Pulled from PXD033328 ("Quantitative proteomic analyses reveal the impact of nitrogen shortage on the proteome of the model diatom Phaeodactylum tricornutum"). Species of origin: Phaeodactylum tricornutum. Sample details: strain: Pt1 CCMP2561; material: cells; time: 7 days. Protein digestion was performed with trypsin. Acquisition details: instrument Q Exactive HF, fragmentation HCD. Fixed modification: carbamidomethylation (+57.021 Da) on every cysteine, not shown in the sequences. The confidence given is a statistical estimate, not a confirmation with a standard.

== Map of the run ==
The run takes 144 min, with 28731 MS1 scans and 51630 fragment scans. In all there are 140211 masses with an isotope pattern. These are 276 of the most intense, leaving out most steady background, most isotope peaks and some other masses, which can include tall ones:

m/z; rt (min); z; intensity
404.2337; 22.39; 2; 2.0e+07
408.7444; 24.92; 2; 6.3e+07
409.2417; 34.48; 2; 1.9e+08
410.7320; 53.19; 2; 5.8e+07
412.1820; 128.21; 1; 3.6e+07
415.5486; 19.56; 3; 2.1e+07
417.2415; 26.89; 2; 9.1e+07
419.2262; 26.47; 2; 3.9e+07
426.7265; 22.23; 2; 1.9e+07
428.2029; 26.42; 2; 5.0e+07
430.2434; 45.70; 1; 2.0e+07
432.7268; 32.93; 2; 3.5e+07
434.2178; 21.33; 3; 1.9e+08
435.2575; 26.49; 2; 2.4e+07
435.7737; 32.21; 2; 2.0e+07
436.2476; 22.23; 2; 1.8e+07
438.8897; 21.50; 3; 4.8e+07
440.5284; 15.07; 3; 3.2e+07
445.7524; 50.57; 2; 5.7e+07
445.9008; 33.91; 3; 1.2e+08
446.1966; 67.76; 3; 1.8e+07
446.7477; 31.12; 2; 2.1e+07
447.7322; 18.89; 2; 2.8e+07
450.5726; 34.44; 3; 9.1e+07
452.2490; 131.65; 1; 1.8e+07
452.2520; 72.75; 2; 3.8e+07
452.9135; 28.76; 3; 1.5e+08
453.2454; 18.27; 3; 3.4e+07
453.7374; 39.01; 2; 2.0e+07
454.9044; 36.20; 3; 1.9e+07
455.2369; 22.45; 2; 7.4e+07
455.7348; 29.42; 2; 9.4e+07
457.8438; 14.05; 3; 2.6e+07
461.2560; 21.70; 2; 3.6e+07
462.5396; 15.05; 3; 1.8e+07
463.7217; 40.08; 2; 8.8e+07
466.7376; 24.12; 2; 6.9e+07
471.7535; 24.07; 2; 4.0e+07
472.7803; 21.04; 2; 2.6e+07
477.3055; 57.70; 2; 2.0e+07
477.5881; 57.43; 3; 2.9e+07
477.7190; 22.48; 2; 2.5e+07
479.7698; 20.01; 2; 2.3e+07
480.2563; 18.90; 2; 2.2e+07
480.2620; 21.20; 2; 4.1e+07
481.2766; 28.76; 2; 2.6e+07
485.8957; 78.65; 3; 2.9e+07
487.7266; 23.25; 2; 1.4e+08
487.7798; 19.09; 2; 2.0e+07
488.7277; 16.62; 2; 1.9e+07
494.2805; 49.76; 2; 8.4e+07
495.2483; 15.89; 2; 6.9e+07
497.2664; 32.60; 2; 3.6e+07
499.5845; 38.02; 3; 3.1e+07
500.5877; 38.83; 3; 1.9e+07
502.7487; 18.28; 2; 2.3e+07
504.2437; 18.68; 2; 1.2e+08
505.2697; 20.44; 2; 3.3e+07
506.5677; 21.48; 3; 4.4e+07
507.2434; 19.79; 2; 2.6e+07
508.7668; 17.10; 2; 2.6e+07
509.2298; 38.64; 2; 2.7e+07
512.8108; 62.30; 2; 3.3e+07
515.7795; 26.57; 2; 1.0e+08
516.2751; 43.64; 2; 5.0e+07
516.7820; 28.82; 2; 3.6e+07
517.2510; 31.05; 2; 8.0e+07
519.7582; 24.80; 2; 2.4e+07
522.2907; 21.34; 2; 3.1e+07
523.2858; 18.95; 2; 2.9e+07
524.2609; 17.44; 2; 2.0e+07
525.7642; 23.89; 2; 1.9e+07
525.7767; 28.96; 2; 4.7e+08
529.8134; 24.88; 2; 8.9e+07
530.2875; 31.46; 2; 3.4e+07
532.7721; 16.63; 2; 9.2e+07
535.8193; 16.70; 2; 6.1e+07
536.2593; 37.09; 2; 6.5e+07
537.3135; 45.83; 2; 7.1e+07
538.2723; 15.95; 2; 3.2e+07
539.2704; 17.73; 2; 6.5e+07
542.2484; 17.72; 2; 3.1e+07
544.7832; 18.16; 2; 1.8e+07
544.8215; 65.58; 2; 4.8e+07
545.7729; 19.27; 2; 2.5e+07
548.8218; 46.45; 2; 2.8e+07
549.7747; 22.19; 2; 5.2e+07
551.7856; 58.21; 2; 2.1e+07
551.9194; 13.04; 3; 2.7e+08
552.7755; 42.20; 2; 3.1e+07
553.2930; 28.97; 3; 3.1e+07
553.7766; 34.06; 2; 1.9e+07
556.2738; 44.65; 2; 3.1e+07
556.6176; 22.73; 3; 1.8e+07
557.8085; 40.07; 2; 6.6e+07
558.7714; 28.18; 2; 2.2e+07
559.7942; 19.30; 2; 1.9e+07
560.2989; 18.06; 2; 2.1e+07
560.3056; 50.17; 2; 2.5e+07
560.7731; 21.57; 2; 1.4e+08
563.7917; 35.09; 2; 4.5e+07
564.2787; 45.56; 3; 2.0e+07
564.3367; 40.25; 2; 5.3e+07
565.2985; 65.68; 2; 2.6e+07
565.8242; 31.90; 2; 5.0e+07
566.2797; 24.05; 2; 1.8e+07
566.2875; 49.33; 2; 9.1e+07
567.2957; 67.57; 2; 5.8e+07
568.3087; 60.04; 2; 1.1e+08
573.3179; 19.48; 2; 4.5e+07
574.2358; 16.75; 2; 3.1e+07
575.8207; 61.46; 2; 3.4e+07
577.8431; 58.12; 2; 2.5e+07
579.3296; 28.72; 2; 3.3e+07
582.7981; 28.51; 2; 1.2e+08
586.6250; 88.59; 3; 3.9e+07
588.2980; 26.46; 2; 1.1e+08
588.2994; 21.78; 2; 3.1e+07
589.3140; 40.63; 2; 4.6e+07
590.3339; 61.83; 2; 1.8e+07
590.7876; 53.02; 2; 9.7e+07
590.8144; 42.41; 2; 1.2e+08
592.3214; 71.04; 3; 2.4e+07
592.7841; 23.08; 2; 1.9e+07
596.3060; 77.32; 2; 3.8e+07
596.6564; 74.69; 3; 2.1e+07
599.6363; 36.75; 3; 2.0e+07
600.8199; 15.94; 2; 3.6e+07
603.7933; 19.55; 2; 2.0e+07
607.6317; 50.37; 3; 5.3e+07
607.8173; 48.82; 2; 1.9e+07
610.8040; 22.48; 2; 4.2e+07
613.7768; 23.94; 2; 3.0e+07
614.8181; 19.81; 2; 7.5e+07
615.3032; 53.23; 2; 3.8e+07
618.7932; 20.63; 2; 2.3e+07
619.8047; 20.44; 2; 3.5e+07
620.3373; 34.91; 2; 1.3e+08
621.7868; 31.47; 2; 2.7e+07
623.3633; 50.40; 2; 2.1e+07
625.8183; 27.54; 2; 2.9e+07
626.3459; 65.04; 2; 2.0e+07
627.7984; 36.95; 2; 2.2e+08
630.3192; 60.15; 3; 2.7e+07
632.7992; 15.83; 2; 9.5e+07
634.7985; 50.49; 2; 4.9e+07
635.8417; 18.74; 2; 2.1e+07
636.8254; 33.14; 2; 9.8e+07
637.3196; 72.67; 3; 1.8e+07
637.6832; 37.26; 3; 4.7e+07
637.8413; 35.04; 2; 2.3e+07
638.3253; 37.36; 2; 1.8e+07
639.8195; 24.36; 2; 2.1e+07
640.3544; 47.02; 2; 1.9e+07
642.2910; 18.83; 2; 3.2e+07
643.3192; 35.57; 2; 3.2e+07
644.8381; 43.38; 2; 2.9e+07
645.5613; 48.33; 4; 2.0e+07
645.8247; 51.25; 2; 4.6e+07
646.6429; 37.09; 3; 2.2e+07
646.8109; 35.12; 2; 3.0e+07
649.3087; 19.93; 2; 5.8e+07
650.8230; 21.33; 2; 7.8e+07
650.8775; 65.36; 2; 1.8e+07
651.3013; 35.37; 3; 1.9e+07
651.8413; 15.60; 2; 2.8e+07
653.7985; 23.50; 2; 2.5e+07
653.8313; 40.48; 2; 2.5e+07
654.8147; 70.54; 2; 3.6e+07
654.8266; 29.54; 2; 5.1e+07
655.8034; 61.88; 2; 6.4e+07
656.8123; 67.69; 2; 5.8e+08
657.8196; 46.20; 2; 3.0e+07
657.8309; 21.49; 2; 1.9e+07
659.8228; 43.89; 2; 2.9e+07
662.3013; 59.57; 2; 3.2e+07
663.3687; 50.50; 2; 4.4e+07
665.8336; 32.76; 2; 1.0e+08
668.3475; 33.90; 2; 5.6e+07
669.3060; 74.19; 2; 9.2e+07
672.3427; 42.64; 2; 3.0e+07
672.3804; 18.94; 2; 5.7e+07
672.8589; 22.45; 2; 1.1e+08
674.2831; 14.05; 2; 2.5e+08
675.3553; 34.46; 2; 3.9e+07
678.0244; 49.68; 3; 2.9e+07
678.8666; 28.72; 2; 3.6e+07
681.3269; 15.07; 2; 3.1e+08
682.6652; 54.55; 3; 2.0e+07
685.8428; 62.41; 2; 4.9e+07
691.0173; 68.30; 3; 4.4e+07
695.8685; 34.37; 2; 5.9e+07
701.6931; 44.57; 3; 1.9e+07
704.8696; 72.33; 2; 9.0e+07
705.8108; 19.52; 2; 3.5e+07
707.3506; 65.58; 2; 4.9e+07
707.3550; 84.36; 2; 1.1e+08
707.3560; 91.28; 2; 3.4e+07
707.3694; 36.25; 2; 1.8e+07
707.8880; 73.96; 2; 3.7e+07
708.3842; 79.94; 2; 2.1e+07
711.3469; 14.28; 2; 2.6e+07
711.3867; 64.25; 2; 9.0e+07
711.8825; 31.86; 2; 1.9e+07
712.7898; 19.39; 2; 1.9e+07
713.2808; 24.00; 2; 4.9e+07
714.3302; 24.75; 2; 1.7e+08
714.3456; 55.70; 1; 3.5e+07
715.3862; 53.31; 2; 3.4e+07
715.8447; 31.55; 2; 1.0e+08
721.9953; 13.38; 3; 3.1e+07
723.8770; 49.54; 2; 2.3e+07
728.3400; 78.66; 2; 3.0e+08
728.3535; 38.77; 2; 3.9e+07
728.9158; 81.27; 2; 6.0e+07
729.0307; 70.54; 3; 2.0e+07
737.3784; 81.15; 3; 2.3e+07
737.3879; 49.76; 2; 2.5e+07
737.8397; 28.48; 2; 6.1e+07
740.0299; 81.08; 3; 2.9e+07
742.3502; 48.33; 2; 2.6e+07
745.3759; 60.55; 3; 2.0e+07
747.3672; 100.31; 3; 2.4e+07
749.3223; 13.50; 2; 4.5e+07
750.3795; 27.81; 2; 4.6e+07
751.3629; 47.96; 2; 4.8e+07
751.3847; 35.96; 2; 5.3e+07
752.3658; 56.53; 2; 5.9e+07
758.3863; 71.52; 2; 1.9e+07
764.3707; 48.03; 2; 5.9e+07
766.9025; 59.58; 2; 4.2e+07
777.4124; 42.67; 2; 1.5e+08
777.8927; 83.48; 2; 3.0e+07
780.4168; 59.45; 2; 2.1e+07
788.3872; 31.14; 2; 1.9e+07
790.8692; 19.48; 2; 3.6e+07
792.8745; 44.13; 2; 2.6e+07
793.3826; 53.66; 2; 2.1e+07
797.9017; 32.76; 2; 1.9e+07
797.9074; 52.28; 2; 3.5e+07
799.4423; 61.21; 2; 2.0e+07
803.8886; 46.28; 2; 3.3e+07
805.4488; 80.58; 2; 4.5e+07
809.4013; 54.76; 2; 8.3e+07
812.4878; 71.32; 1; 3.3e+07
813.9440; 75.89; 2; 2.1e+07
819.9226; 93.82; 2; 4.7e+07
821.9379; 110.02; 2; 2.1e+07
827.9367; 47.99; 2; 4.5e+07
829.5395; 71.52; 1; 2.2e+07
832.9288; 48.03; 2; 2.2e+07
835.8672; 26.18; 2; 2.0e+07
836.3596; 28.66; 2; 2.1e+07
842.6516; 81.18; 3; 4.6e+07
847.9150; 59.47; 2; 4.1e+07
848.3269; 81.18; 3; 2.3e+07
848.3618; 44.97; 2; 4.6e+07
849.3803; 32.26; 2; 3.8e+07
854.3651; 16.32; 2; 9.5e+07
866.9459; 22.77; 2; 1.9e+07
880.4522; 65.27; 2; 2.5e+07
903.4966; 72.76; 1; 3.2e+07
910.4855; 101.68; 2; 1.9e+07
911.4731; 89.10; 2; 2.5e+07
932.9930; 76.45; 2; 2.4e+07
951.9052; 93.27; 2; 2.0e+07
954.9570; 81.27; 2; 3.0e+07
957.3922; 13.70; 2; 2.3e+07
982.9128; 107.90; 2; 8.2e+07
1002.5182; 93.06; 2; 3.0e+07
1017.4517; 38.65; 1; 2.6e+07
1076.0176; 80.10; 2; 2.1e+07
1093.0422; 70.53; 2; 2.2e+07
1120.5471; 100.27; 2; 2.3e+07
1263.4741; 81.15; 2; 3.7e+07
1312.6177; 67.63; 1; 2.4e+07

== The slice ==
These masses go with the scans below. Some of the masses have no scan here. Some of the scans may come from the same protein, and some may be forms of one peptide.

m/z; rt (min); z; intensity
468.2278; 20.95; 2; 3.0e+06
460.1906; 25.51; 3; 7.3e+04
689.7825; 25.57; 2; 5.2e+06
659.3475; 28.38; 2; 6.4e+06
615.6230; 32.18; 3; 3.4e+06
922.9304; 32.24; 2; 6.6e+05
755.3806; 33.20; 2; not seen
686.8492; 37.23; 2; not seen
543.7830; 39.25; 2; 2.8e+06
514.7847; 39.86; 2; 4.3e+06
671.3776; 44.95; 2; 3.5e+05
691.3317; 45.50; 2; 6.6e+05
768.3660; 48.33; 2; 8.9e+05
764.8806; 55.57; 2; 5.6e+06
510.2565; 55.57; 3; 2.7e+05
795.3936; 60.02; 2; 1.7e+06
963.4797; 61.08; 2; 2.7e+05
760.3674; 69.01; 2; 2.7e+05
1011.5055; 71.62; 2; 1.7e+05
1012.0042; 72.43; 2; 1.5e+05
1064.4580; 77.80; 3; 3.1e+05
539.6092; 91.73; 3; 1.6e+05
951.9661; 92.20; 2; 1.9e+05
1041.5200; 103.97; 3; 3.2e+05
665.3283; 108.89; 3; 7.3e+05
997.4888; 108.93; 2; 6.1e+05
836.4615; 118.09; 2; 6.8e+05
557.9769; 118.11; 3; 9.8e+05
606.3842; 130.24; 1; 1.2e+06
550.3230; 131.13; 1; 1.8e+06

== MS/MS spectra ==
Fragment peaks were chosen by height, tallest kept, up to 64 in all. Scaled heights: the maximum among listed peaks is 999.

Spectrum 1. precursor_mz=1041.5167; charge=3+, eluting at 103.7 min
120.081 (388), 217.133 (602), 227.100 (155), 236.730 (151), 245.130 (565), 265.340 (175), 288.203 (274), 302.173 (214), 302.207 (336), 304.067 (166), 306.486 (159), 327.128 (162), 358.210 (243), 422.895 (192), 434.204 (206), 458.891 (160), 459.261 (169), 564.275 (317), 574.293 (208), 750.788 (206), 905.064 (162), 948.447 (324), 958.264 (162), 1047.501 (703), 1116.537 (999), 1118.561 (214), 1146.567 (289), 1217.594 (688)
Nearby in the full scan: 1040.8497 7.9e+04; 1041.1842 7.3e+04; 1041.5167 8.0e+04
Leading candidate: unidentified

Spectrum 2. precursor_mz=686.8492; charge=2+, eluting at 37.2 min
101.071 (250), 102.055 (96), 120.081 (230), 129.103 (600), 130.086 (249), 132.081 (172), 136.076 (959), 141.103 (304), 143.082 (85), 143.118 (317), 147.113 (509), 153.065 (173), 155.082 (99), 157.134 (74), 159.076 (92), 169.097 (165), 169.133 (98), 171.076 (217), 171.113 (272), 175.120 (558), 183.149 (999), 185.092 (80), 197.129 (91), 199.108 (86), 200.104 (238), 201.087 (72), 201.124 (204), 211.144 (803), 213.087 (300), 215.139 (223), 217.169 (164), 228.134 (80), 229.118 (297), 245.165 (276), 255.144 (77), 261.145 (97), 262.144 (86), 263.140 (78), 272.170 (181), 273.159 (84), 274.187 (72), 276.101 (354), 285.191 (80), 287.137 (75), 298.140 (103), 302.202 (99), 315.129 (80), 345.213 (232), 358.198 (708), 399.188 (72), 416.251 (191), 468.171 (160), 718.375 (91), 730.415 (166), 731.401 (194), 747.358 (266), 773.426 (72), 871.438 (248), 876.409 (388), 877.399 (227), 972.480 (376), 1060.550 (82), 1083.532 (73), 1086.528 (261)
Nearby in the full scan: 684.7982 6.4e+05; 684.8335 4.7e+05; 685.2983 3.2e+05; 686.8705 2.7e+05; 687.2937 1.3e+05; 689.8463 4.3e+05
Leading candidate: unidentified

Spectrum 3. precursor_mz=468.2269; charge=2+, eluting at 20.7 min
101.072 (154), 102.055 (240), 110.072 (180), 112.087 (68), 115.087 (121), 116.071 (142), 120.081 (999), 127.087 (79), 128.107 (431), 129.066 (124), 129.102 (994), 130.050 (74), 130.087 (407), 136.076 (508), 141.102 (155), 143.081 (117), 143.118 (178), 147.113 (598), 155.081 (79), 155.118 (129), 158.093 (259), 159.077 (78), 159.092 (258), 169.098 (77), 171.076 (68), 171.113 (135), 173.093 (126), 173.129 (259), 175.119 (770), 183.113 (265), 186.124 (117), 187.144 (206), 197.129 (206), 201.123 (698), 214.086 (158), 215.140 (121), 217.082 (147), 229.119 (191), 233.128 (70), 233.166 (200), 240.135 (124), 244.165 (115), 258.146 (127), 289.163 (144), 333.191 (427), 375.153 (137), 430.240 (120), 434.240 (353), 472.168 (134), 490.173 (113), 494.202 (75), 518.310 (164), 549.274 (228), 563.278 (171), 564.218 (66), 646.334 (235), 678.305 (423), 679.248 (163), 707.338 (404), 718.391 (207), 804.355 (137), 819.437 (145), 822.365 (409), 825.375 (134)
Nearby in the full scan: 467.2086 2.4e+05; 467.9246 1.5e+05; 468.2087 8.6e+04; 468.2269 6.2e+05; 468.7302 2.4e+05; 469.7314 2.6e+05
Leading candidate: IDGTDTWK, probability 99%
From: Ketol-acid reductoisomerase, chloroplastic (PHATRDRAFT_30967, B7GDA6)
Marked peaks: y(1)-H2O = 129.102; y(1)-NH3 = 130.087; y(1) = 147.113; imm. W = 159.092; a(2) = 201.123; b(2) = 229.119; a(3) = 258.146; y(2) = 333.191; internal-GTDT = 375.153; y(3) = 434.240; y(4) = 549.274; y(6) = 707.338; y(7)-H2O = 804.355; y(7) = 822.365

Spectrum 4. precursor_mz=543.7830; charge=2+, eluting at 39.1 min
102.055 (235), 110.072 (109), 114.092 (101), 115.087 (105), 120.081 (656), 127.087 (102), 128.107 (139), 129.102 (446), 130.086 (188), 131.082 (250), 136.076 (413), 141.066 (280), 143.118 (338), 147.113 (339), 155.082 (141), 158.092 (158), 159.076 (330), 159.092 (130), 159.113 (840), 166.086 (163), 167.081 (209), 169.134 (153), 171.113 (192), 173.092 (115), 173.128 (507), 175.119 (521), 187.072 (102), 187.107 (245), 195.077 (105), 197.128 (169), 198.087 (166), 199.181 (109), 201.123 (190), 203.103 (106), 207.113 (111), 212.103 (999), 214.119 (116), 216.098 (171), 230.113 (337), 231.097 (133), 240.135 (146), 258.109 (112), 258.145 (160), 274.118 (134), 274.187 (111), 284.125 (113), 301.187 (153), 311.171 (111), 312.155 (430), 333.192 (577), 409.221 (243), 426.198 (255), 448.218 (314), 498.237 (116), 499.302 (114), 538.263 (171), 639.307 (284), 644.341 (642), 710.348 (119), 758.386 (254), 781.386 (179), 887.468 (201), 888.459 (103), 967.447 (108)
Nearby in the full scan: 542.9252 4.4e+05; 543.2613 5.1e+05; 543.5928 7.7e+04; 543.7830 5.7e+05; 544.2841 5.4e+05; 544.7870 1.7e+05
Leading candidate: ASAVNPVDWK, probability 99%
From: Enoyl reductase (ER) domain-containing protein (PTTT1_LOCUS30140, A0A8J9X4U1)
Marked peaks: y(1)-H2O = 129.102; y(1)-NH3 = 130.086; a(2) = 131.082; b(2)-H2O = 141.066; y(1) = 147.113; b(2) = 159.076; imm. W = 159.092; b(3)-H2O = 212.103; b(3) = 230.113; internal-SAV-H2O = 240.135; internal-SAV = 258.145; b(4)-H2O = 311.171; internal-PVD = 312.155; y(2) = 333.192; b(5)-NH3 = 426.198; y(3) = 448.218; internal-PVDW = 498.237; y(5) = 644.341; y(6) = 758.386

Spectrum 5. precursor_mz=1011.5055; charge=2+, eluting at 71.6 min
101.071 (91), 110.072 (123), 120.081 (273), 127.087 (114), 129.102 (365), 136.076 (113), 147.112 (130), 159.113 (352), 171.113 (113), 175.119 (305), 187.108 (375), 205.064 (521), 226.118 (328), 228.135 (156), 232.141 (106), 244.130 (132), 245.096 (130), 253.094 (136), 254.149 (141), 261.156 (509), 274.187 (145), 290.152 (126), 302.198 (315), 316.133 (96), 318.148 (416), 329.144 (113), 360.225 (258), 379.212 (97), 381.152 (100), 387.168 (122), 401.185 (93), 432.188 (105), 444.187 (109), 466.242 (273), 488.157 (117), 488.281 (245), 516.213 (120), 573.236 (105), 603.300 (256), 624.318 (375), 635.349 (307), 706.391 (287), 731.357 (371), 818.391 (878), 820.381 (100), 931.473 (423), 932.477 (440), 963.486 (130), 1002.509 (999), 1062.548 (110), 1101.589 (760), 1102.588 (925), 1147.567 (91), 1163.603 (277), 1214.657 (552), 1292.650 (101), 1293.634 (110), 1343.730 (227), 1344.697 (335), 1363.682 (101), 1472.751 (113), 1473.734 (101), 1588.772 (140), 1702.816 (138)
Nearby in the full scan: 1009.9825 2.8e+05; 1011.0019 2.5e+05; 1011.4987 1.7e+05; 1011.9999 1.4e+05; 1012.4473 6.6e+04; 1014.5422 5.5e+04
Leading candidate: SVVGPM(ox)AAETVQEAFQVNK with an M+1 precursor, probability 99%
From: Enoyl reductase (ER) domain-containing protein (PTTT1_LOCUS30140, A0A8J9X4U1)
Marked peaks: imm. Q = 101.071; imm. F = 120.081; y(1)-H2O = 129.102; y(1) = 147.112; a(2) = 159.113; b(2) = 187.108; y(2)-NH3 = 244.130; internal-VGP = 254.149; y(2) = 261.156; internal-PM(ox)A = 316.133; internal-QEA = 329.144; y(3) = 360.225; internal-PM(ox)AA = 387.168; internal-VGPM(ox) = 401.185; y(4) = 488.281; internal-PM(ox)AAE = 516.213; y(5) = 635.349; y(6) = 706.391; y(7)-NH3 = 818.391; y(8) = 963.486; y(9) = 1062.548; y(10) = 1163.603; y(11) = 1292.650; y(12) = 1363.682

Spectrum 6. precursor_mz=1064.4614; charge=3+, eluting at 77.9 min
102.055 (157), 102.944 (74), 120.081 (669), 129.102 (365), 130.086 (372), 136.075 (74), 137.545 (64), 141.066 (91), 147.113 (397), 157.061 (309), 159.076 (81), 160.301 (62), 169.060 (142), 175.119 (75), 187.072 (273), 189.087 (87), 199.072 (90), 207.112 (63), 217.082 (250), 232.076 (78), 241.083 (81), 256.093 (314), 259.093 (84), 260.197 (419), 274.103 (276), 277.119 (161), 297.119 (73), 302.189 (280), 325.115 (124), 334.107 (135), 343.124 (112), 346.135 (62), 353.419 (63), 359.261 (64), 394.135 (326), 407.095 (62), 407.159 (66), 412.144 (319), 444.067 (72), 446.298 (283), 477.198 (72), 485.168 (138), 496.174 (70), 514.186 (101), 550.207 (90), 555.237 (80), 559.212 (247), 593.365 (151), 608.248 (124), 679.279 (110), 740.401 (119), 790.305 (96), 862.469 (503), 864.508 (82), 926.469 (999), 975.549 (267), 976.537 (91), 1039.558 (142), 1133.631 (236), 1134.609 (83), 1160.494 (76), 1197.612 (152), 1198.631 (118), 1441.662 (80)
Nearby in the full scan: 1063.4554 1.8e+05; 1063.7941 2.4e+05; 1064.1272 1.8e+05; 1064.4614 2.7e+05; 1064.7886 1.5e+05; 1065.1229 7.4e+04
Leading candidate: EGSSSFEEAKDCGFSEEDGTLGEM(ox)FSVIK with an M+3 precursor, probability 90%
From: Ketol-acid reductoisomerase, chloroplastic (PHATRDRAFT_30967, B7GDA6)
Marked peaks: a(1) = 102.055; imm. F = 120.081; y(1)-H2O = 129.102; y(1)-NH3 = 130.086; y(1) = 147.113; a(2) = 159.076; b(2)-H2O = 169.060; b(2) = 187.072; internal-SE-CO = 189.087; internal-SE-H2O = 199.072; internal-SE = 217.082; internal-EE-H2O = 241.083; b(3)-H2O = 256.093; internal-EE = 259.093; y(2) = 260.197; b(3) = 274.103; internal-FE = 277.119; internal-GEM(ox) = 334.107; b(4)-H2O = 343.124; y(3) = 359.261; y(4) = 446.298; internal-FEEA = 477.198; y(5) = 593.365; y(6) = 740.401; y(8)-CH4SO = 862.469; y(8) = 926.469; y(9)-CH4SO = 975.549; y(9) = 1039.558; y(11) = 1197.612; y(13) = 1441.662

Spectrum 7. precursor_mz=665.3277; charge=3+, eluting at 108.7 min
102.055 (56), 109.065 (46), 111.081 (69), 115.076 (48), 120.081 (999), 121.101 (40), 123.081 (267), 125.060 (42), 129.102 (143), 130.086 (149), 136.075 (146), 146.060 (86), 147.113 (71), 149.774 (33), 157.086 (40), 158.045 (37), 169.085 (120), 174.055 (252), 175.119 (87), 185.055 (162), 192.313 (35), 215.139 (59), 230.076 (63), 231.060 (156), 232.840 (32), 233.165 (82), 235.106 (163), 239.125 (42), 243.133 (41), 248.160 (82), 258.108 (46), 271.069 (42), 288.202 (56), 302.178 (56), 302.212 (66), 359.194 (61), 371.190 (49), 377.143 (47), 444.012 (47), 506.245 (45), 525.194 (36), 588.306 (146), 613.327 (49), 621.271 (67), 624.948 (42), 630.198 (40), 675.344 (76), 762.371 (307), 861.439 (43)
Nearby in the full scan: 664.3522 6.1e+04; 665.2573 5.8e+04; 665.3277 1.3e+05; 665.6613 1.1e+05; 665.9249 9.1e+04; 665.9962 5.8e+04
Leading candidate: EILQEIYDEVSSGNEIR, probability 99%
From: Ketol-acid reductoisomerase, chloroplastic (PHATRDRAFT_30967, B7GDA6)
Marked peaks: a(1) = 102.055; imm. Y = 136.075; y(1) = 175.119; a(2) = 215.139; b(2) = 243.133; y(2) = 288.202; internal-LQE = 371.190; y(5) = 588.306; b(5) = 613.327; y(6) = 675.344; y(7) = 762.371; y(8) = 861.439

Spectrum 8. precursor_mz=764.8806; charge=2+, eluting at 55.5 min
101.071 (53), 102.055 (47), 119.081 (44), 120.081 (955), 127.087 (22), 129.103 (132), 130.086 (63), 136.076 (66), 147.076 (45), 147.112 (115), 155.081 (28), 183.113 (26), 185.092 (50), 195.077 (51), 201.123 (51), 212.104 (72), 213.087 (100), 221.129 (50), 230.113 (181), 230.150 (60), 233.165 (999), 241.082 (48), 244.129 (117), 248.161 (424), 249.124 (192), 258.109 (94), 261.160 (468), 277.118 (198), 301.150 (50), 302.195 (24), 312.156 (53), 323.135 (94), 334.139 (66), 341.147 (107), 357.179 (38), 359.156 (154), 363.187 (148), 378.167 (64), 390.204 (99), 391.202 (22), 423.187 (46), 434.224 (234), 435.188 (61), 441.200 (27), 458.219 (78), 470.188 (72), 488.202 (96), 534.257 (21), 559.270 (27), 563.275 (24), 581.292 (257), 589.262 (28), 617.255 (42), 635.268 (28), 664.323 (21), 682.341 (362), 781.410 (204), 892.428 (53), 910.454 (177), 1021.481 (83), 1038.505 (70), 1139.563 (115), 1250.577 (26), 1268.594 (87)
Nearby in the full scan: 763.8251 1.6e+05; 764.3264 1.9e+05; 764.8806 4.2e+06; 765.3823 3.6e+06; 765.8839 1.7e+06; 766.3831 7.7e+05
Leading candidate: IFETQEVTFADTK, probability 99%
From: Ketol-acid reductoisomerase, chloroplastic (PHATRDRAFT_30967, B7GDA6)
Marked peaks: imm. Q = 101.071; imm. E = 102.055; imm. F = 120.081; y(1)-H2O = 129.103; y(1)-NH3 = 130.086; y(1) = 147.112; internal-VT-H2O = 183.113; internal-VT = 201.123; internal-TQ-H2O = 212.104; internal-TF-CO = 221.129; internal-TQ = 230.113; y(2)-H2O = 230.150; a(2) = 233.165; y(2) = 248.161; internal-TF = 249.124; internal-QE = 258.109; b(2) = 261.160; internal-FE = 277.118; internal-FAD = 334.139; internal-ETQ-H2O = 341.147; internal-QEV = 357.179; internal-ETQ = 359.156; y(3) = 363.187; internal-FET = 378.167; b(3) = 390.204; y(4) = 434.224; internal-TFAD = 435.188; y(5)-H2O = 563.275; y(5) = 581.292; y(6)-H2O = 664.323; y(6) = 682.341; y(7) = 781.410; y(8) = 910.454; y(9)-NH3 = 1021.481; y(9) = 1038.505; y(10) = 1139.563; y(11)-H2O = 1250.577; y(11) = 1268.594

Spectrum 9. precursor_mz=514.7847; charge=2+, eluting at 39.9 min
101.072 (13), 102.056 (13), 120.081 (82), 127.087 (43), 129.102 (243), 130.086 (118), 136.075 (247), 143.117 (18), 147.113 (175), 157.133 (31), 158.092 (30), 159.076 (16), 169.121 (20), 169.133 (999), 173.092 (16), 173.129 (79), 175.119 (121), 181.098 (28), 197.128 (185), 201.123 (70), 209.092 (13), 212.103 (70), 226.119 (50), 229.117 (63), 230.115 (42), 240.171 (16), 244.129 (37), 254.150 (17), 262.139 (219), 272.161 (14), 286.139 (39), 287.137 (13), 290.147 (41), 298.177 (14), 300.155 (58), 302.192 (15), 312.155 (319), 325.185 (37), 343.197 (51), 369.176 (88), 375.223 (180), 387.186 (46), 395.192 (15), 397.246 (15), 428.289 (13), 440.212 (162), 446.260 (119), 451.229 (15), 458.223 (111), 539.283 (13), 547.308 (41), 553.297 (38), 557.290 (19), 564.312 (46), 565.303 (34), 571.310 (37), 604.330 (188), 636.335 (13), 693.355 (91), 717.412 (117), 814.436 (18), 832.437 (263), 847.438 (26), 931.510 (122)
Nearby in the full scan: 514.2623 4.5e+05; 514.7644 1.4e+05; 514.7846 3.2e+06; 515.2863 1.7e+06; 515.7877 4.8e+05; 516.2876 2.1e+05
Leading candidate: PVDLGTALDK, probability 99%
From: Enoyl reductase (ER) domain-containing protein (PTTT1_LOCUS30140, A0A8J9X4U1)
Marked peaks: y(1)-H2O = 129.102; y(1)-NH3 = 130.086; y(1) = 147.113; internal-GT = 159.076; a(2) = 169.133; internal-TA = 173.092; b(2) = 197.128; internal-DL-CO = 201.123; internal-GTA-H2O = 212.103; internal-DL = 229.117; internal-GTA = 230.115; y(2)-H2O = 244.129; internal-LGT-H2O = 254.150; y(2) = 262.139; internal-LGT = 272.161; internal-DLG = 286.139; internal-ALD = 300.155; b(3) = 312.155; internal-LGTA = 343.197; y(3) = 375.223; internal-DLGT = 387.186; y(4) = 446.260; y(5) = 547.308; b(6)-H2O = 565.303; y(6) = 604.330; b(7)-H2O = 636.335; y(7) = 717.412; y(8)-H2O = 814.436; y(8) = 832.437; y(9) = 931.510

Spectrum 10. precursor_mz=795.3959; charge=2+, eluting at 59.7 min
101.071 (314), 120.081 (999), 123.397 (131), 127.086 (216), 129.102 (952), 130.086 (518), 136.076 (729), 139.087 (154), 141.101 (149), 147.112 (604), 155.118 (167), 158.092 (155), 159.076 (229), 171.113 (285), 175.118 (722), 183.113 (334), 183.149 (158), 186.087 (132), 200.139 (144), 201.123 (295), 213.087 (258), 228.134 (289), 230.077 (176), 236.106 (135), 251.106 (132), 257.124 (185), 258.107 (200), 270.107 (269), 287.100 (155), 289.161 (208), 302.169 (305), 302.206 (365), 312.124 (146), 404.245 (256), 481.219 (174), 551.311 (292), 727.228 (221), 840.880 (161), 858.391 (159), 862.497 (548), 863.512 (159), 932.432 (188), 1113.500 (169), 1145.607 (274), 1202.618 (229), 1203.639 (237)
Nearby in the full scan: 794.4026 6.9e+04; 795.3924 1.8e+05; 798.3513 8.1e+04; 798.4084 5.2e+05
Leading candidate: GGDSAGPDAPTIFASVK, probability 90%
From: CobW/HypB/UreG nucleotide-binding domain-containing protein (PTTT1_LOCUS42062, A0A8J9X6V8)
Marked peaks: imm. F = 120.081; y(1)-H2O = 129.102; y(1)-NH3 = 130.086; y(1) = 147.112; b(3) = 230.077; internal-GPD = 270.107; y(4) = 404.245; y(5) = 551.311; y(8) = 862.497; y(11) = 1145.607; y(12) = 1202.618

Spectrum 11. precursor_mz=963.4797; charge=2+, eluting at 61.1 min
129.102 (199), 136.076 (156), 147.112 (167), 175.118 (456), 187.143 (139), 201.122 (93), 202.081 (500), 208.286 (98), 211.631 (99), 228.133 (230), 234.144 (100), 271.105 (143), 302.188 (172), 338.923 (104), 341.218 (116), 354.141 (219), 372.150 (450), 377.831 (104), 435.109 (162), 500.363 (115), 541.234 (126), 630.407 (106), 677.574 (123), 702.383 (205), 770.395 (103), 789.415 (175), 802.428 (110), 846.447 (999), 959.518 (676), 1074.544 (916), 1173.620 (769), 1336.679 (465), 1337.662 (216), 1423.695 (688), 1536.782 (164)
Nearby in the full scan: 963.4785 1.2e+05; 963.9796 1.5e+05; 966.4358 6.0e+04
Leading candidate: NSSTLSYVDLGSGTGGAAIR, probability 99%
From: Methyltransferase domain-containing protein (PTTT1_LOCUS41495, A0A8J9SFU0)
Marked peaks: imm. Y = 136.076; y(1) = 175.118; internal-LS = 201.122; b(2) = 202.081; b(3)-H2O = 271.105; b(4)-H2O = 372.150; y(8) = 702.383; y(9) = 789.415; y(10) = 846.447; y(11) = 959.518; y(12) = 1074.544; y(13) = 1173.620; y(14) = 1336.679; y(15) = 1423.695; y(16) = 1536.782

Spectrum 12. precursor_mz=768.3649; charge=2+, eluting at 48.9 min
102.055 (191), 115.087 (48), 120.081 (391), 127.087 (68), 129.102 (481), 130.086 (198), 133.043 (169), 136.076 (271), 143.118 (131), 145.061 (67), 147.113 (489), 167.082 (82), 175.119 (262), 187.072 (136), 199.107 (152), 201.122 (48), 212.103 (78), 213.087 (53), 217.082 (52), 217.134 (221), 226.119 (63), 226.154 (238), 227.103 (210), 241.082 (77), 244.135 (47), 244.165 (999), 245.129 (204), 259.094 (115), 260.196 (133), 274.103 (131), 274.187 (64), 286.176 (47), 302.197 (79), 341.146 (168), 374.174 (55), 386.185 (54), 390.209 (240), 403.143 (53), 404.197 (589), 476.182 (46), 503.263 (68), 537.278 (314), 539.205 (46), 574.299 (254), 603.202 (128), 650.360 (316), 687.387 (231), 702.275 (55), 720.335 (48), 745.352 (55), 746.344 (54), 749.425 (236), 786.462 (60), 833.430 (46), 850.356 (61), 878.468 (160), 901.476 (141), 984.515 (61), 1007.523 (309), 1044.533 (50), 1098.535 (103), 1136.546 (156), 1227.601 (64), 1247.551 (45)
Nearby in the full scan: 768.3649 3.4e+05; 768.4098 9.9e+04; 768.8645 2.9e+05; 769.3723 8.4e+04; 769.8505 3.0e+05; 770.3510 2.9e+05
Leading candidate: FPENM(ox)DVIAVCPK, probability 99%
From: Ketol-acid reductoisomerase, chloroplastic (PHATRDRAFT_30967, B7GDA6)
Marked peaks: imm. E = 102.055; imm. F = 120.081; y(1)-H2O = 129.102; y(1)-NH3 = 130.086; imm. C(cam) = 133.043; y(1) = 147.113; a(2) = 217.134; y(2)-H2O = 226.154; y(2) = 244.165; b(2) = 245.129; internal-PEN = 341.146; b(3) = 374.174; y(3)-H2O = 386.185; y(3) = 404.197; internal-NM(ox)DV = 476.182; y(4) = 503.263; y(5) = 574.299; y(6) = 687.387; internal-PENM(ox)DV = 702.275; y(7) = 786.462; y(8) = 901.476; y(9)-CH4SO = 984.515; y(11)-CH4SO = 1227.601

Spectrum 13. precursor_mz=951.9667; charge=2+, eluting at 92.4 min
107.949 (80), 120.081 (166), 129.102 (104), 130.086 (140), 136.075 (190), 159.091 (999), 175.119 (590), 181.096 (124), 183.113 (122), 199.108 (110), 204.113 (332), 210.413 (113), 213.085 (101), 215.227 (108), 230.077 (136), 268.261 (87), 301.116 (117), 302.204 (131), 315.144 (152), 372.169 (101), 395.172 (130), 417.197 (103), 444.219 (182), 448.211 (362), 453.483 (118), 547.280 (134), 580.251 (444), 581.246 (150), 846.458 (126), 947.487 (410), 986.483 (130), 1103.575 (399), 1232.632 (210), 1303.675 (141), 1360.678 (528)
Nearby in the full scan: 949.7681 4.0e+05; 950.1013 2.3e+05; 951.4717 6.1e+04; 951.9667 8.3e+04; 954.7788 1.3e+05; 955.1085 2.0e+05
Leading candidate: EPWQGAEGVTWLVGTDR with an M+2 precursor, probability 99%
From: Uncharacterized protein (PTTT1_LOCUS47793, A0A8J9SHY6)
Marked peaks: imm. W = 159.091; y(1) = 175.119; a(2) = 199.108; internal-WQ = 315.144; b(3)-H2O = 395.172; internal-GVTW = 444.219; y(4) = 448.211; y(5) = 547.280; b(5)-H2O = 580.251; b(5)-NH3 = 581.246; y(7) = 846.458; y(8) = 947.487; y(10) = 1103.575; y(11) = 1232.632; y(12) = 1303.675; y(13) = 1360.678

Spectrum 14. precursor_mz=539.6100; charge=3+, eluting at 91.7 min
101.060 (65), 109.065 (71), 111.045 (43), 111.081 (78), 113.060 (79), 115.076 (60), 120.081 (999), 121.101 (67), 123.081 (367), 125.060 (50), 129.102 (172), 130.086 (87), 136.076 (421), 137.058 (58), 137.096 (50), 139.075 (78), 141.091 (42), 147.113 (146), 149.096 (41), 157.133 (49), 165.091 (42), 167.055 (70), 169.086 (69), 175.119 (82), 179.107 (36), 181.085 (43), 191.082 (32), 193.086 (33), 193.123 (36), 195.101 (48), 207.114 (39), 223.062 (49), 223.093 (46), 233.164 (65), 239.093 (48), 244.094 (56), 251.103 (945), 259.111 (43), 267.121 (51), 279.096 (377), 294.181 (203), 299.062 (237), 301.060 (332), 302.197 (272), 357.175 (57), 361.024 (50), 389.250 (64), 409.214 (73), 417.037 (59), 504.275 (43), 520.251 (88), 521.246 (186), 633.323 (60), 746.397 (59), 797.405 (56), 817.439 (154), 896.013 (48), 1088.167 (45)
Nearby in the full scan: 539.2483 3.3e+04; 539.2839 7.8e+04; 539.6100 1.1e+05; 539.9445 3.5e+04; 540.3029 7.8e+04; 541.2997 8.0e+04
Leading candidate: EDVSANLAALEDLTR, probability 80%; alternatively anything else, probability 20%
From: CobW/HypB/UreG nucleotide-binding domain-containing protein (PTTT1_LOCUS42062, A0A8J9X6V8), if the peptide is right
Marked peaks: y(1) = 175.119; y(3) = 389.250; y(4) = 504.275; y(5) = 633.323; y(6) = 746.397; y(7) = 817.439

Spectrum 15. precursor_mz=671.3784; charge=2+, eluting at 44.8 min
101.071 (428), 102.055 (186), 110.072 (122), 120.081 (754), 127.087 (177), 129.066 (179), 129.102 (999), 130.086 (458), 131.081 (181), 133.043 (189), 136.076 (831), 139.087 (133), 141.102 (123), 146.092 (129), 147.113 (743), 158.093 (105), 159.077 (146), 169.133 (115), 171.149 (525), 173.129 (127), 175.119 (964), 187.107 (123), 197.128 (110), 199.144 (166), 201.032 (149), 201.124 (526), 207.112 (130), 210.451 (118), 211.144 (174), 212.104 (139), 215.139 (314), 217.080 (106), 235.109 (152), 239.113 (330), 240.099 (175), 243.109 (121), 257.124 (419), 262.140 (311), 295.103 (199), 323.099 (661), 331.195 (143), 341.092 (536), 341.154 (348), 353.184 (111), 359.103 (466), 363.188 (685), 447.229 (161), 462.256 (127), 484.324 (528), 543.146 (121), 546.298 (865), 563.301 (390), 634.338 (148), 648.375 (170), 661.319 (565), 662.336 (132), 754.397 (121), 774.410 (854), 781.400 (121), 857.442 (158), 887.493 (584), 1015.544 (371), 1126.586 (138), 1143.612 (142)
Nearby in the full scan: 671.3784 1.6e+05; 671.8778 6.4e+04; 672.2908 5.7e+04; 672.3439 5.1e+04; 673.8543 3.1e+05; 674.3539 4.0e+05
Leading candidate: VVQQILDVSNAR, probability 99%
From: Plastid lipid-associated protein/fibrillin conserved domain-containing protein (PTTT1_LOCUS22354, A0A8J9S633)
Marked peaks: imm. Q = 101.071; y(1)-NH3 = 158.093; a(2) = 171.149; y(1) = 175.119; b(2) = 199.144; y(4) = 447.229; y(5) = 546.298; y(10)-H2O²⁺ = 563.301; y(6) = 661.319; y(7) = 774.410; y(8) = 887.493; y(9) = 1015.544; y(10)-NH3 = 1126.586; y(10) = 1143.612

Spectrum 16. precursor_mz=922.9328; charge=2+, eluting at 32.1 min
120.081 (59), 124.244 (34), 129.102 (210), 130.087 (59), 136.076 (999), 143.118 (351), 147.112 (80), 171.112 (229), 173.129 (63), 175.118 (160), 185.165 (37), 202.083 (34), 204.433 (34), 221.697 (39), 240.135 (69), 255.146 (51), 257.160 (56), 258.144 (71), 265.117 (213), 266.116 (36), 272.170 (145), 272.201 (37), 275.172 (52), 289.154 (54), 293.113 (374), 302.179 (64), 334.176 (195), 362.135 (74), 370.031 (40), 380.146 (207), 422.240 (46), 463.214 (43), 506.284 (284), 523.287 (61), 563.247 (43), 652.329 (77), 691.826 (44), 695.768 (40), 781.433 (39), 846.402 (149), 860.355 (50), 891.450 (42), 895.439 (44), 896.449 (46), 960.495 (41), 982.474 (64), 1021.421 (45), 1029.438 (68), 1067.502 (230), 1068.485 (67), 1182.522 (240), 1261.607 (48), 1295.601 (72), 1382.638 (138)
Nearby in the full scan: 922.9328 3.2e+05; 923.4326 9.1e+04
Leading candidate: AVYESLDGDDKETFQK, probability 99%
From: Ketol-acid reductoisomerase, chloroplastic (PHATRDRAFT_30967, B7GDA6)
Marked peaks: imm. F = 120.081; y(1)-H2O = 129.102; y(1)-NH3 = 130.087; imm. Y = 136.076; a(2) = 143.118; y(1) = 147.112; b(2) = 171.112; y(2)-H2O = 257.160; y(2)-NH3 = 258.144; internal-YE-CO = 265.117; y(2) = 275.172; internal-YE = 293.113; b(3) = 334.176; internal-YES-H2O = 362.135; internal-YES = 380.146; y(3) = 422.240; b(4) = 463.214; y(4) = 523.287; y(5) = 652.329; y(12)²⁺ = 691.826; y(7) = 895.439; y(7) iso1 = 896.449; y(9) = 1067.502; y(10) = 1182.522; y(11) = 1295.601; y(12) = 1382.638

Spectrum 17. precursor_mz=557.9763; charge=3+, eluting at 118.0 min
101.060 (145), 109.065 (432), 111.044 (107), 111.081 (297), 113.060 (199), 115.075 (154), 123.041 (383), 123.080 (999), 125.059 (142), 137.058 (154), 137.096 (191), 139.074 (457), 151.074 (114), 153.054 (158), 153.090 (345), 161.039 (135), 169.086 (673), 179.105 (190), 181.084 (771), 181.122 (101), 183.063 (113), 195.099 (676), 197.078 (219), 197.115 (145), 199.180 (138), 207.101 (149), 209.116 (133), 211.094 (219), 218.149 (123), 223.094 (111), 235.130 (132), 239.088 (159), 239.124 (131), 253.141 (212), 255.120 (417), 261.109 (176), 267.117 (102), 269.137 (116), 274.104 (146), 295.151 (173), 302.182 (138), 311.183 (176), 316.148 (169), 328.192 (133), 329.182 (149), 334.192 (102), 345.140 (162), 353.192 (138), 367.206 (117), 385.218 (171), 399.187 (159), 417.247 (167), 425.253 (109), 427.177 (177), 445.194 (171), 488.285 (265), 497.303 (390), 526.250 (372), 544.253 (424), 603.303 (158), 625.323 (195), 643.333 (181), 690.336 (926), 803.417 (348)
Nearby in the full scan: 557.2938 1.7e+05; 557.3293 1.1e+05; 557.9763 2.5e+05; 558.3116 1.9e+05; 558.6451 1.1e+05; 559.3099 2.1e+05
Leading candidate: ESDLVVLLISDAAQAK, probability 99%
From: Ketol-acid reductoisomerase, chloroplastic (PHATRDRAFT_30967, B7GDA6)
Marked peaks: y(2) = 218.149; internal-SDA = 274.104; internal-SDL = 316.148; y(3)-NH3 = 329.182; internal-SDAA = 345.140; y(4) = 417.247; b(4)-H2O = 427.177; b(4) = 445.194; y(5) = 488.285; b(5)-H2O = 526.250; b(5) = 544.253; y(6) = 603.303; b(6)-H2O = 625.323; b(6) = 643.333; y(7) = 690.336; y(8) = 803.417

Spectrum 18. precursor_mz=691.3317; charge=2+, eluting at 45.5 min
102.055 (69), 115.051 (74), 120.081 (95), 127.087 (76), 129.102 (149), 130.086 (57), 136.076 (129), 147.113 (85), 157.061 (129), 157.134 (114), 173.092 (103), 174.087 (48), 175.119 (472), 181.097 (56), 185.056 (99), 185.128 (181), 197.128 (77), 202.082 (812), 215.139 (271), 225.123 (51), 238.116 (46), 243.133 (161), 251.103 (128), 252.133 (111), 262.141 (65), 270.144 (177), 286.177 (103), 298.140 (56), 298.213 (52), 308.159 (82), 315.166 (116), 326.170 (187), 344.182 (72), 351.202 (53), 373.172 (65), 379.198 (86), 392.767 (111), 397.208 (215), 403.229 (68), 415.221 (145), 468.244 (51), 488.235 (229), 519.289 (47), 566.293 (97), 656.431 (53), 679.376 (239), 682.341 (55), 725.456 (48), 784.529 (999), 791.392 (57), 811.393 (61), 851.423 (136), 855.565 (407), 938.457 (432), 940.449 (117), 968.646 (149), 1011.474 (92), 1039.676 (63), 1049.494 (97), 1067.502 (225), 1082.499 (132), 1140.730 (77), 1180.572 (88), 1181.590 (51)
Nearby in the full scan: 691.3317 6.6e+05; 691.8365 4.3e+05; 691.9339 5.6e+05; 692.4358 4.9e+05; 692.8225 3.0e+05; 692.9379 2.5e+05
Leading candidate: SNLESGDLYLDR, probability 99%
From: Uncharacterized protein (PTTT1_LOCUS47793, A0A8J9SHY6)
Marked peaks: imm. E = 102.055; imm. Y = 136.076; a(2) = 174.087; y(1) = 175.119; b(2)-NH3 = 185.056; b(2) = 202.082; b(3)-NH3 = 298.140; b(3) = 315.166; internal-SGDL = 373.172; y(3) = 403.229; y(4) = 566.293; y(5) = 679.376; y(7) = 851.423; y(8) = 938.457; y(9)-H2O = 1049.494; y(9) = 1067.502

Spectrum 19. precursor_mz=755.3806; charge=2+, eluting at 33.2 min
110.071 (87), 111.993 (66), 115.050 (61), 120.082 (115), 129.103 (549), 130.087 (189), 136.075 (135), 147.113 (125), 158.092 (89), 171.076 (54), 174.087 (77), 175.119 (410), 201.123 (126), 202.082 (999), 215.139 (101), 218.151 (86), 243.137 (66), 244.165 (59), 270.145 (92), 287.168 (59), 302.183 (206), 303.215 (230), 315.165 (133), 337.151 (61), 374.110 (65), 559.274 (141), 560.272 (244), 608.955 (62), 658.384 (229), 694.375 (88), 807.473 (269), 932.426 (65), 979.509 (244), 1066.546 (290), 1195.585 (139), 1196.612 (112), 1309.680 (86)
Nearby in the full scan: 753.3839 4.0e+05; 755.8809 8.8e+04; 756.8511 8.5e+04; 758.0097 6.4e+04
Against scan 18, this peptide measures about 128.10 Da heavier. Shared peaks include scan 18's b(2) and b(3). Moved by the same mass: that scan's y(1) to 303.215 (y(2) here), y(4) to 694.375 (y(5) here), y(5) to 807.473 (y(6) here), y(7) to 979.509 (y(8) here), y(8) to 1066.546 (y(9) here).
Leading candidate: SNLESGDLYLDRK, probability 99%
From: Uncharacterized protein (PTTT1_LOCUS47793, A0A8J9SHY6)
Marked peaks: y(1)-H2O = 129.103; y(1)-NH3 = 130.087; imm. Y = 136.075; y(1) = 147.113; a(2) = 174.087; b(2) = 202.082; a(3) = 287.168; y(2) = 303.215; b(3) = 315.165; y(5) = 694.375; y(6) = 807.473; y(8) = 979.509; y(9) = 1066.546; y(10) = 1195.585

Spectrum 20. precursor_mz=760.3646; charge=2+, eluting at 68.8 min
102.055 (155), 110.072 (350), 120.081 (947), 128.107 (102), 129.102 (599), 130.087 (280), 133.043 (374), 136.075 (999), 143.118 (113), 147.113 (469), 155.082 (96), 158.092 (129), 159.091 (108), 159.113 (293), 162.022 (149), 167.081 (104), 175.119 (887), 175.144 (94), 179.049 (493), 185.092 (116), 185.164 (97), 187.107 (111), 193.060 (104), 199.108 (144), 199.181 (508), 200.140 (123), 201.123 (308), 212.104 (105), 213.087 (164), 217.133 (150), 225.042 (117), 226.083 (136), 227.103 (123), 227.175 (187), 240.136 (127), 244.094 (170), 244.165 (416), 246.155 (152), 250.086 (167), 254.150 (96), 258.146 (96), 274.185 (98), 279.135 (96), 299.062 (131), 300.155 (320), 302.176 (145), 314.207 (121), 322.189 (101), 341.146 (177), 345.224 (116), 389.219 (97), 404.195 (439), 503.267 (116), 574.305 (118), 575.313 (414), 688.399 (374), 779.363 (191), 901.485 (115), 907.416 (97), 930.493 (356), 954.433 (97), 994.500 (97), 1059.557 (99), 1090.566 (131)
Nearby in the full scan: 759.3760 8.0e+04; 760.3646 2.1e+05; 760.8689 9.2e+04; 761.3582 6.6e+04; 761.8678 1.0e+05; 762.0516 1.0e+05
Compared with scan 12, this peptide measures about 16.00 Da lighter. Shared peaks include that scan's y(1), y(2), y(3), y(4), y(5) and y(8).
Leading candidate: FPENMDVIAVCPK, probability 99%
From: Ketol-acid reductoisomerase, chloroplastic (PHATRDRAFT_30967, B7GDA6)
Marked peaks: imm. E = 102.055; imm. F = 120.081; y(1)-H2O = 129.102; y(1)-NH3 = 130.087; imm. C(cam) = 133.043; y(1) = 147.113; a(2) = 217.133; y(2) = 244.165; internal-PEN = 341.146; y(3) = 404.195; y(4) = 503.267; y(5) = 574.305; y(8) = 901.485

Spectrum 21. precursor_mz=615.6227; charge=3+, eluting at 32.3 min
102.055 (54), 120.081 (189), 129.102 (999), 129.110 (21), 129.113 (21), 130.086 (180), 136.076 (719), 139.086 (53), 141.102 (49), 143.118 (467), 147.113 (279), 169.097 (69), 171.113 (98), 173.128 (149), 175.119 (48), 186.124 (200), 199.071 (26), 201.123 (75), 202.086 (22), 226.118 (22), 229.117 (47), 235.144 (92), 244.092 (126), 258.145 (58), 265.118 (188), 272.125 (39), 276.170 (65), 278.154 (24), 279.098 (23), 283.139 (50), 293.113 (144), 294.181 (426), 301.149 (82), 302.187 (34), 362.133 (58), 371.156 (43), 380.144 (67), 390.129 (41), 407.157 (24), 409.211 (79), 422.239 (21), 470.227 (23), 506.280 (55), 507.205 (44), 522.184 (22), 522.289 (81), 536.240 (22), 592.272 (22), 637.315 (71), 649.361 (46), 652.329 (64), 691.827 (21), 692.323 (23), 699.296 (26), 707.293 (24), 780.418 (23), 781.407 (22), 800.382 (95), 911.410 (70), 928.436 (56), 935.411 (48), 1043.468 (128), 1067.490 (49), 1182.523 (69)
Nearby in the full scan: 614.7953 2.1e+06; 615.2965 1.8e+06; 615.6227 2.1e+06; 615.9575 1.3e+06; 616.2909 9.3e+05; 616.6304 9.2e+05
Same neutral mass as scan 16, in a different charge state and at about the same time. Recurring here: scan 16's b(2), y(1), y(3), y(5), y(9), y(10) and y(12)²⁺.
Leading candidate: AVYESLDGDDKETFQK, probability 99%
From: Ketol-acid reductoisomerase, chloroplastic (PHATRDRAFT_30967, B7GDA6)
Marked peaks: imm. E = 102.055; imm. F = 120.081; y(1)-H2O = 129.102; y(1)-NH3 = 130.086; imm. Y = 136.076; a(2) = 143.118; y(1) = 147.113; b(2) = 171.113; y(2)-NH3 = 258.145; internal-YES-H2O = 362.133; internal-YES = 380.144; y(3) = 422.239; y(5) = 652.329; y(12)²⁺ = 691.827; y(12)²⁺ iso1 = 692.323; y(6) = 780.418; y(9) = 1067.490; y(10) = 1182.523
Likely also present: GKDQYDLDFK [z=2] - b(2) = 186.124; y(2) = 294.181; b(3) = 301.149; y(3) = 409.211; y(4) = 522.289; b(5) = 592.272; y(5) = 637.315; y(6) = 800.382; y(7) = 928.436; b(8) = 935.411; y(8) = 1043.468

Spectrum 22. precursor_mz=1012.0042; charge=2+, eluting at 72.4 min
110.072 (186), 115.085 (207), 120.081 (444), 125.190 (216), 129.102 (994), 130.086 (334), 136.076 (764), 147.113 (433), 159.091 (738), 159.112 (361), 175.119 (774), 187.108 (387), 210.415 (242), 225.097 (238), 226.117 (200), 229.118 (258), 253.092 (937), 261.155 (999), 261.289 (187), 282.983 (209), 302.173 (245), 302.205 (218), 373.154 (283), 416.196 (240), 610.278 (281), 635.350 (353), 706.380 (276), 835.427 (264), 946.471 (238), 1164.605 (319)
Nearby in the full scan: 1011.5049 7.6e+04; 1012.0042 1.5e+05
Leading candidate: SVVGPM(ox)AAETVQEAFQVNK with an M+2 precursor, probability 85%; alternatively anything else, probability 15%
From: Enoyl reductase (ER) domain-containing protein (PTTT1_LOCUS30140, A0A8J9X4U1)
Marked peaks: imm. F = 120.081; y(1)-H2O = 129.102; y(1)-NH3 = 130.086; y(1) = 147.113; a(2) = 159.112; b(2) = 187.108; y(2) = 261.155; internal-GPM(ox)A = 373.154; y(5) = 635.350; y(6) = 706.380; y(7) = 835.427; y(8)-NH3 = 946.471

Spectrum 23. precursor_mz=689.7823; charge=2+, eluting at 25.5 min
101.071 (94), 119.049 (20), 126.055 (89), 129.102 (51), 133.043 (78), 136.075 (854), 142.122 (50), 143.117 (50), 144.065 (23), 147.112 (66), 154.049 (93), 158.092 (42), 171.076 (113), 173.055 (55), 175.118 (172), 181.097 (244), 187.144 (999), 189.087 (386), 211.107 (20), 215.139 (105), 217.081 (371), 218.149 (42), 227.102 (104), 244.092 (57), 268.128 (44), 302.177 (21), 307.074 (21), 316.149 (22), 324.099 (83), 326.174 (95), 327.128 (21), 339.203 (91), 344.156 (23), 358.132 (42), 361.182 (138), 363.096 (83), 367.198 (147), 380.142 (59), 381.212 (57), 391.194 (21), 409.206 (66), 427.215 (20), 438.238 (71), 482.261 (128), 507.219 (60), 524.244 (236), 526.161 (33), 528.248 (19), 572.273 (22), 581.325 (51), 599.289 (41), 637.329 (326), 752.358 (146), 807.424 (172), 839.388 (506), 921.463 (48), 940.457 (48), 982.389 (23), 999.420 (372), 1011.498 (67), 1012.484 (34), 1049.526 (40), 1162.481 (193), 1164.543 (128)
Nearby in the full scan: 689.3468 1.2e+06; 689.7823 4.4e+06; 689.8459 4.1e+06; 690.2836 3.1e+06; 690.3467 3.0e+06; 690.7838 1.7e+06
Leading candidate: SEYCSDIYGER, probability 99%
From: Ketol-acid reductoisomerase, chloroplastic (PHATRDRAFT_30967, B7GDA6)
Marked peaks: imm. C(cam) = 133.043; imm. Y = 136.075; y(1)-NH3 = 158.092; y(1) = 175.118; a(2) = 189.087; b(2) = 217.081; internal-SDI = 316.149; internal-YC = 324.099; y(3)-NH3 = 344.156; y(3) = 361.182; internal-CSD = 363.096; b(3) = 380.142; y(4)-NH3 = 507.219; y(4) = 524.244; internal-YCSD = 526.161; y(5) = 637.329; y(6) = 752.358; y(7) = 839.388; y(8)-NH3 = 982.389; y(8) = 999.420; y(9) = 1162.481

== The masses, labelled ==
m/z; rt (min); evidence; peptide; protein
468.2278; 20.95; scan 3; IDGTDTWK; Ketol-acid reductoisomerase, chloroplastic (B7GDA6)
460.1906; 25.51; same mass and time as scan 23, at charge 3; SEYCSDIYGER; Ketol-acid reductoisomerase, chloroplastic (B7GDA6)
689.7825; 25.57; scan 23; SEYCSDIYGER; Ketol-acid reductoisomerase, chloroplastic (B7GDA6)
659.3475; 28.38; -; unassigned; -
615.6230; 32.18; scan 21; AVYESLDGDDKETFQK; Ketol-acid reductoisomerase, chloroplastic (B7GDA6)
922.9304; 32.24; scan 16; AVYESLDGDDKETFQK; Ketol-acid reductoisomerase, chloroplastic (B7GDA6)
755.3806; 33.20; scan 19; SNLESGDLYLDRK; Uncharacterized protein (A0A8J9SHY6)
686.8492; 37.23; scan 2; unassigned; -
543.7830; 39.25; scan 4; ASAVNPVDWK; Enoyl reductase (ER) domain-containing protein (A0A8J9X4U1)
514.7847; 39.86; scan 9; PVDLGTALDK; Enoyl reductase (ER) domain-containing protein (A0A8J9X4U1)
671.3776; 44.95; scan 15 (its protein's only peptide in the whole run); VVQQILDVSNAR; Plastid lipid-associated protein/fibrillin conserved domain-containing protein (A0A8J9S633) (rests on one peptide)
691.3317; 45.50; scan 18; SNLESGDLYLDR; Uncharacterized protein (A0A8J9SHY6)
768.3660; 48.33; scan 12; FPENM(ox)DVIAVCPK; Ketol-acid reductoisomerase, chloroplastic (B7GDA6)
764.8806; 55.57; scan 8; IFETQEVTFADTK; Ketol-acid reductoisomerase, chloroplastic (B7GDA6)
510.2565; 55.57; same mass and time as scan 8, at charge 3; IFETQEVTFADTK; Ketol-acid reductoisomerase, chloroplastic (B7GDA6)
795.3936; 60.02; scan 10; GGDSAGPDAPTIFASVK; CobW/HypB/UreG nucleotide-binding domain-containing protein (A0A8J9X6V8)
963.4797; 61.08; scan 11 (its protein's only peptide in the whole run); NSSTLSYVDLGSGTGGAAIR; Methyltransferase domain-containing protein (A0A8J9SFU0) (rests on one peptide)
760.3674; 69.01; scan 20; FPENMDVIAVCPK; Ketol-acid reductoisomerase, chloroplastic (B7GDA6)
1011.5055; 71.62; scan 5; SVVGPM(ox)AAETVQEAFQVNK with an M+1 precursor; Enoyl reductase (ER) domain-containing protein (A0A8J9X4U1)
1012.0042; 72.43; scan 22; SVVGPM(ox)AAETVQEAFQVNK with an M+2 precursor; Enoyl reductase (ER) domain-containing protein (A0A8J9X4U1)
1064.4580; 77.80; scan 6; EGSSSFEEAKDCGFSEEDGTLGEM(ox)FSVIK with an M+3 precursor; Ketol-acid reductoisomerase, chloroplastic (B7GDA6)
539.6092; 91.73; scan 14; EDVSANLAALEDLTR (uncertain); CobW/HypB/UreG nucleotide-binding domain-containing protein (A0A8J9X6V8), if the peptide is right
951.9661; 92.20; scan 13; EPWQGAEGVTWLVGTDR with an M+2 precursor; Uncharacterized protein (A0A8J9SHY6)
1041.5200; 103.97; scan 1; unassigned; -
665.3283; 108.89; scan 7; EILQEIYDEVSSGNEIR; Ketol-acid reductoisomerase, chloroplastic (B7GDA6)
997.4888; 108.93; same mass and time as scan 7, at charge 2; EILQEIYDEVSSGNEIR; Ketol-acid reductoisomerase, chloroplastic (B7GDA6)
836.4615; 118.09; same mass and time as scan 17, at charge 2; ESDLVVLLISDAAQAK; Ketol-acid reductoisomerase, chloroplastic (B7GDA6)
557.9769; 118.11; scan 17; ESDLVVLLISDAAQAK; Ketol-acid reductoisomerase, chloroplastic (B7GDA6)
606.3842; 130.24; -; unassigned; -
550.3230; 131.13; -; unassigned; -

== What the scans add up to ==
- Scans 3, 6, 7, 8, 12, 16, 17, 20, 21 and 23: 8 peptides of Ketol-acid reductoisomerase, chloroplastic (PHATRDRAFT_30967, B7GDA6). These scans cover residues 45-57, 116-160, 193-205, 263-273, 324-339, 350-366 and 383-390 of its 539 residues.
- Scans 4, 5, 9 and 22: 3 peptides of Enoyl reductase (ER) domain-containing protein (PTTT1_LOCUS30140, A0A8J9X4U1). These scans cover residues 40-49, 278-287 and 312-330 of its 343 residues.
- Scans 13, 18 and 19: 3 peptides of Uncharacterized protein (PTTT1_LOCUS47793, A0A8J9SHY6). These scans cover residues 225-254 of its 260 residues.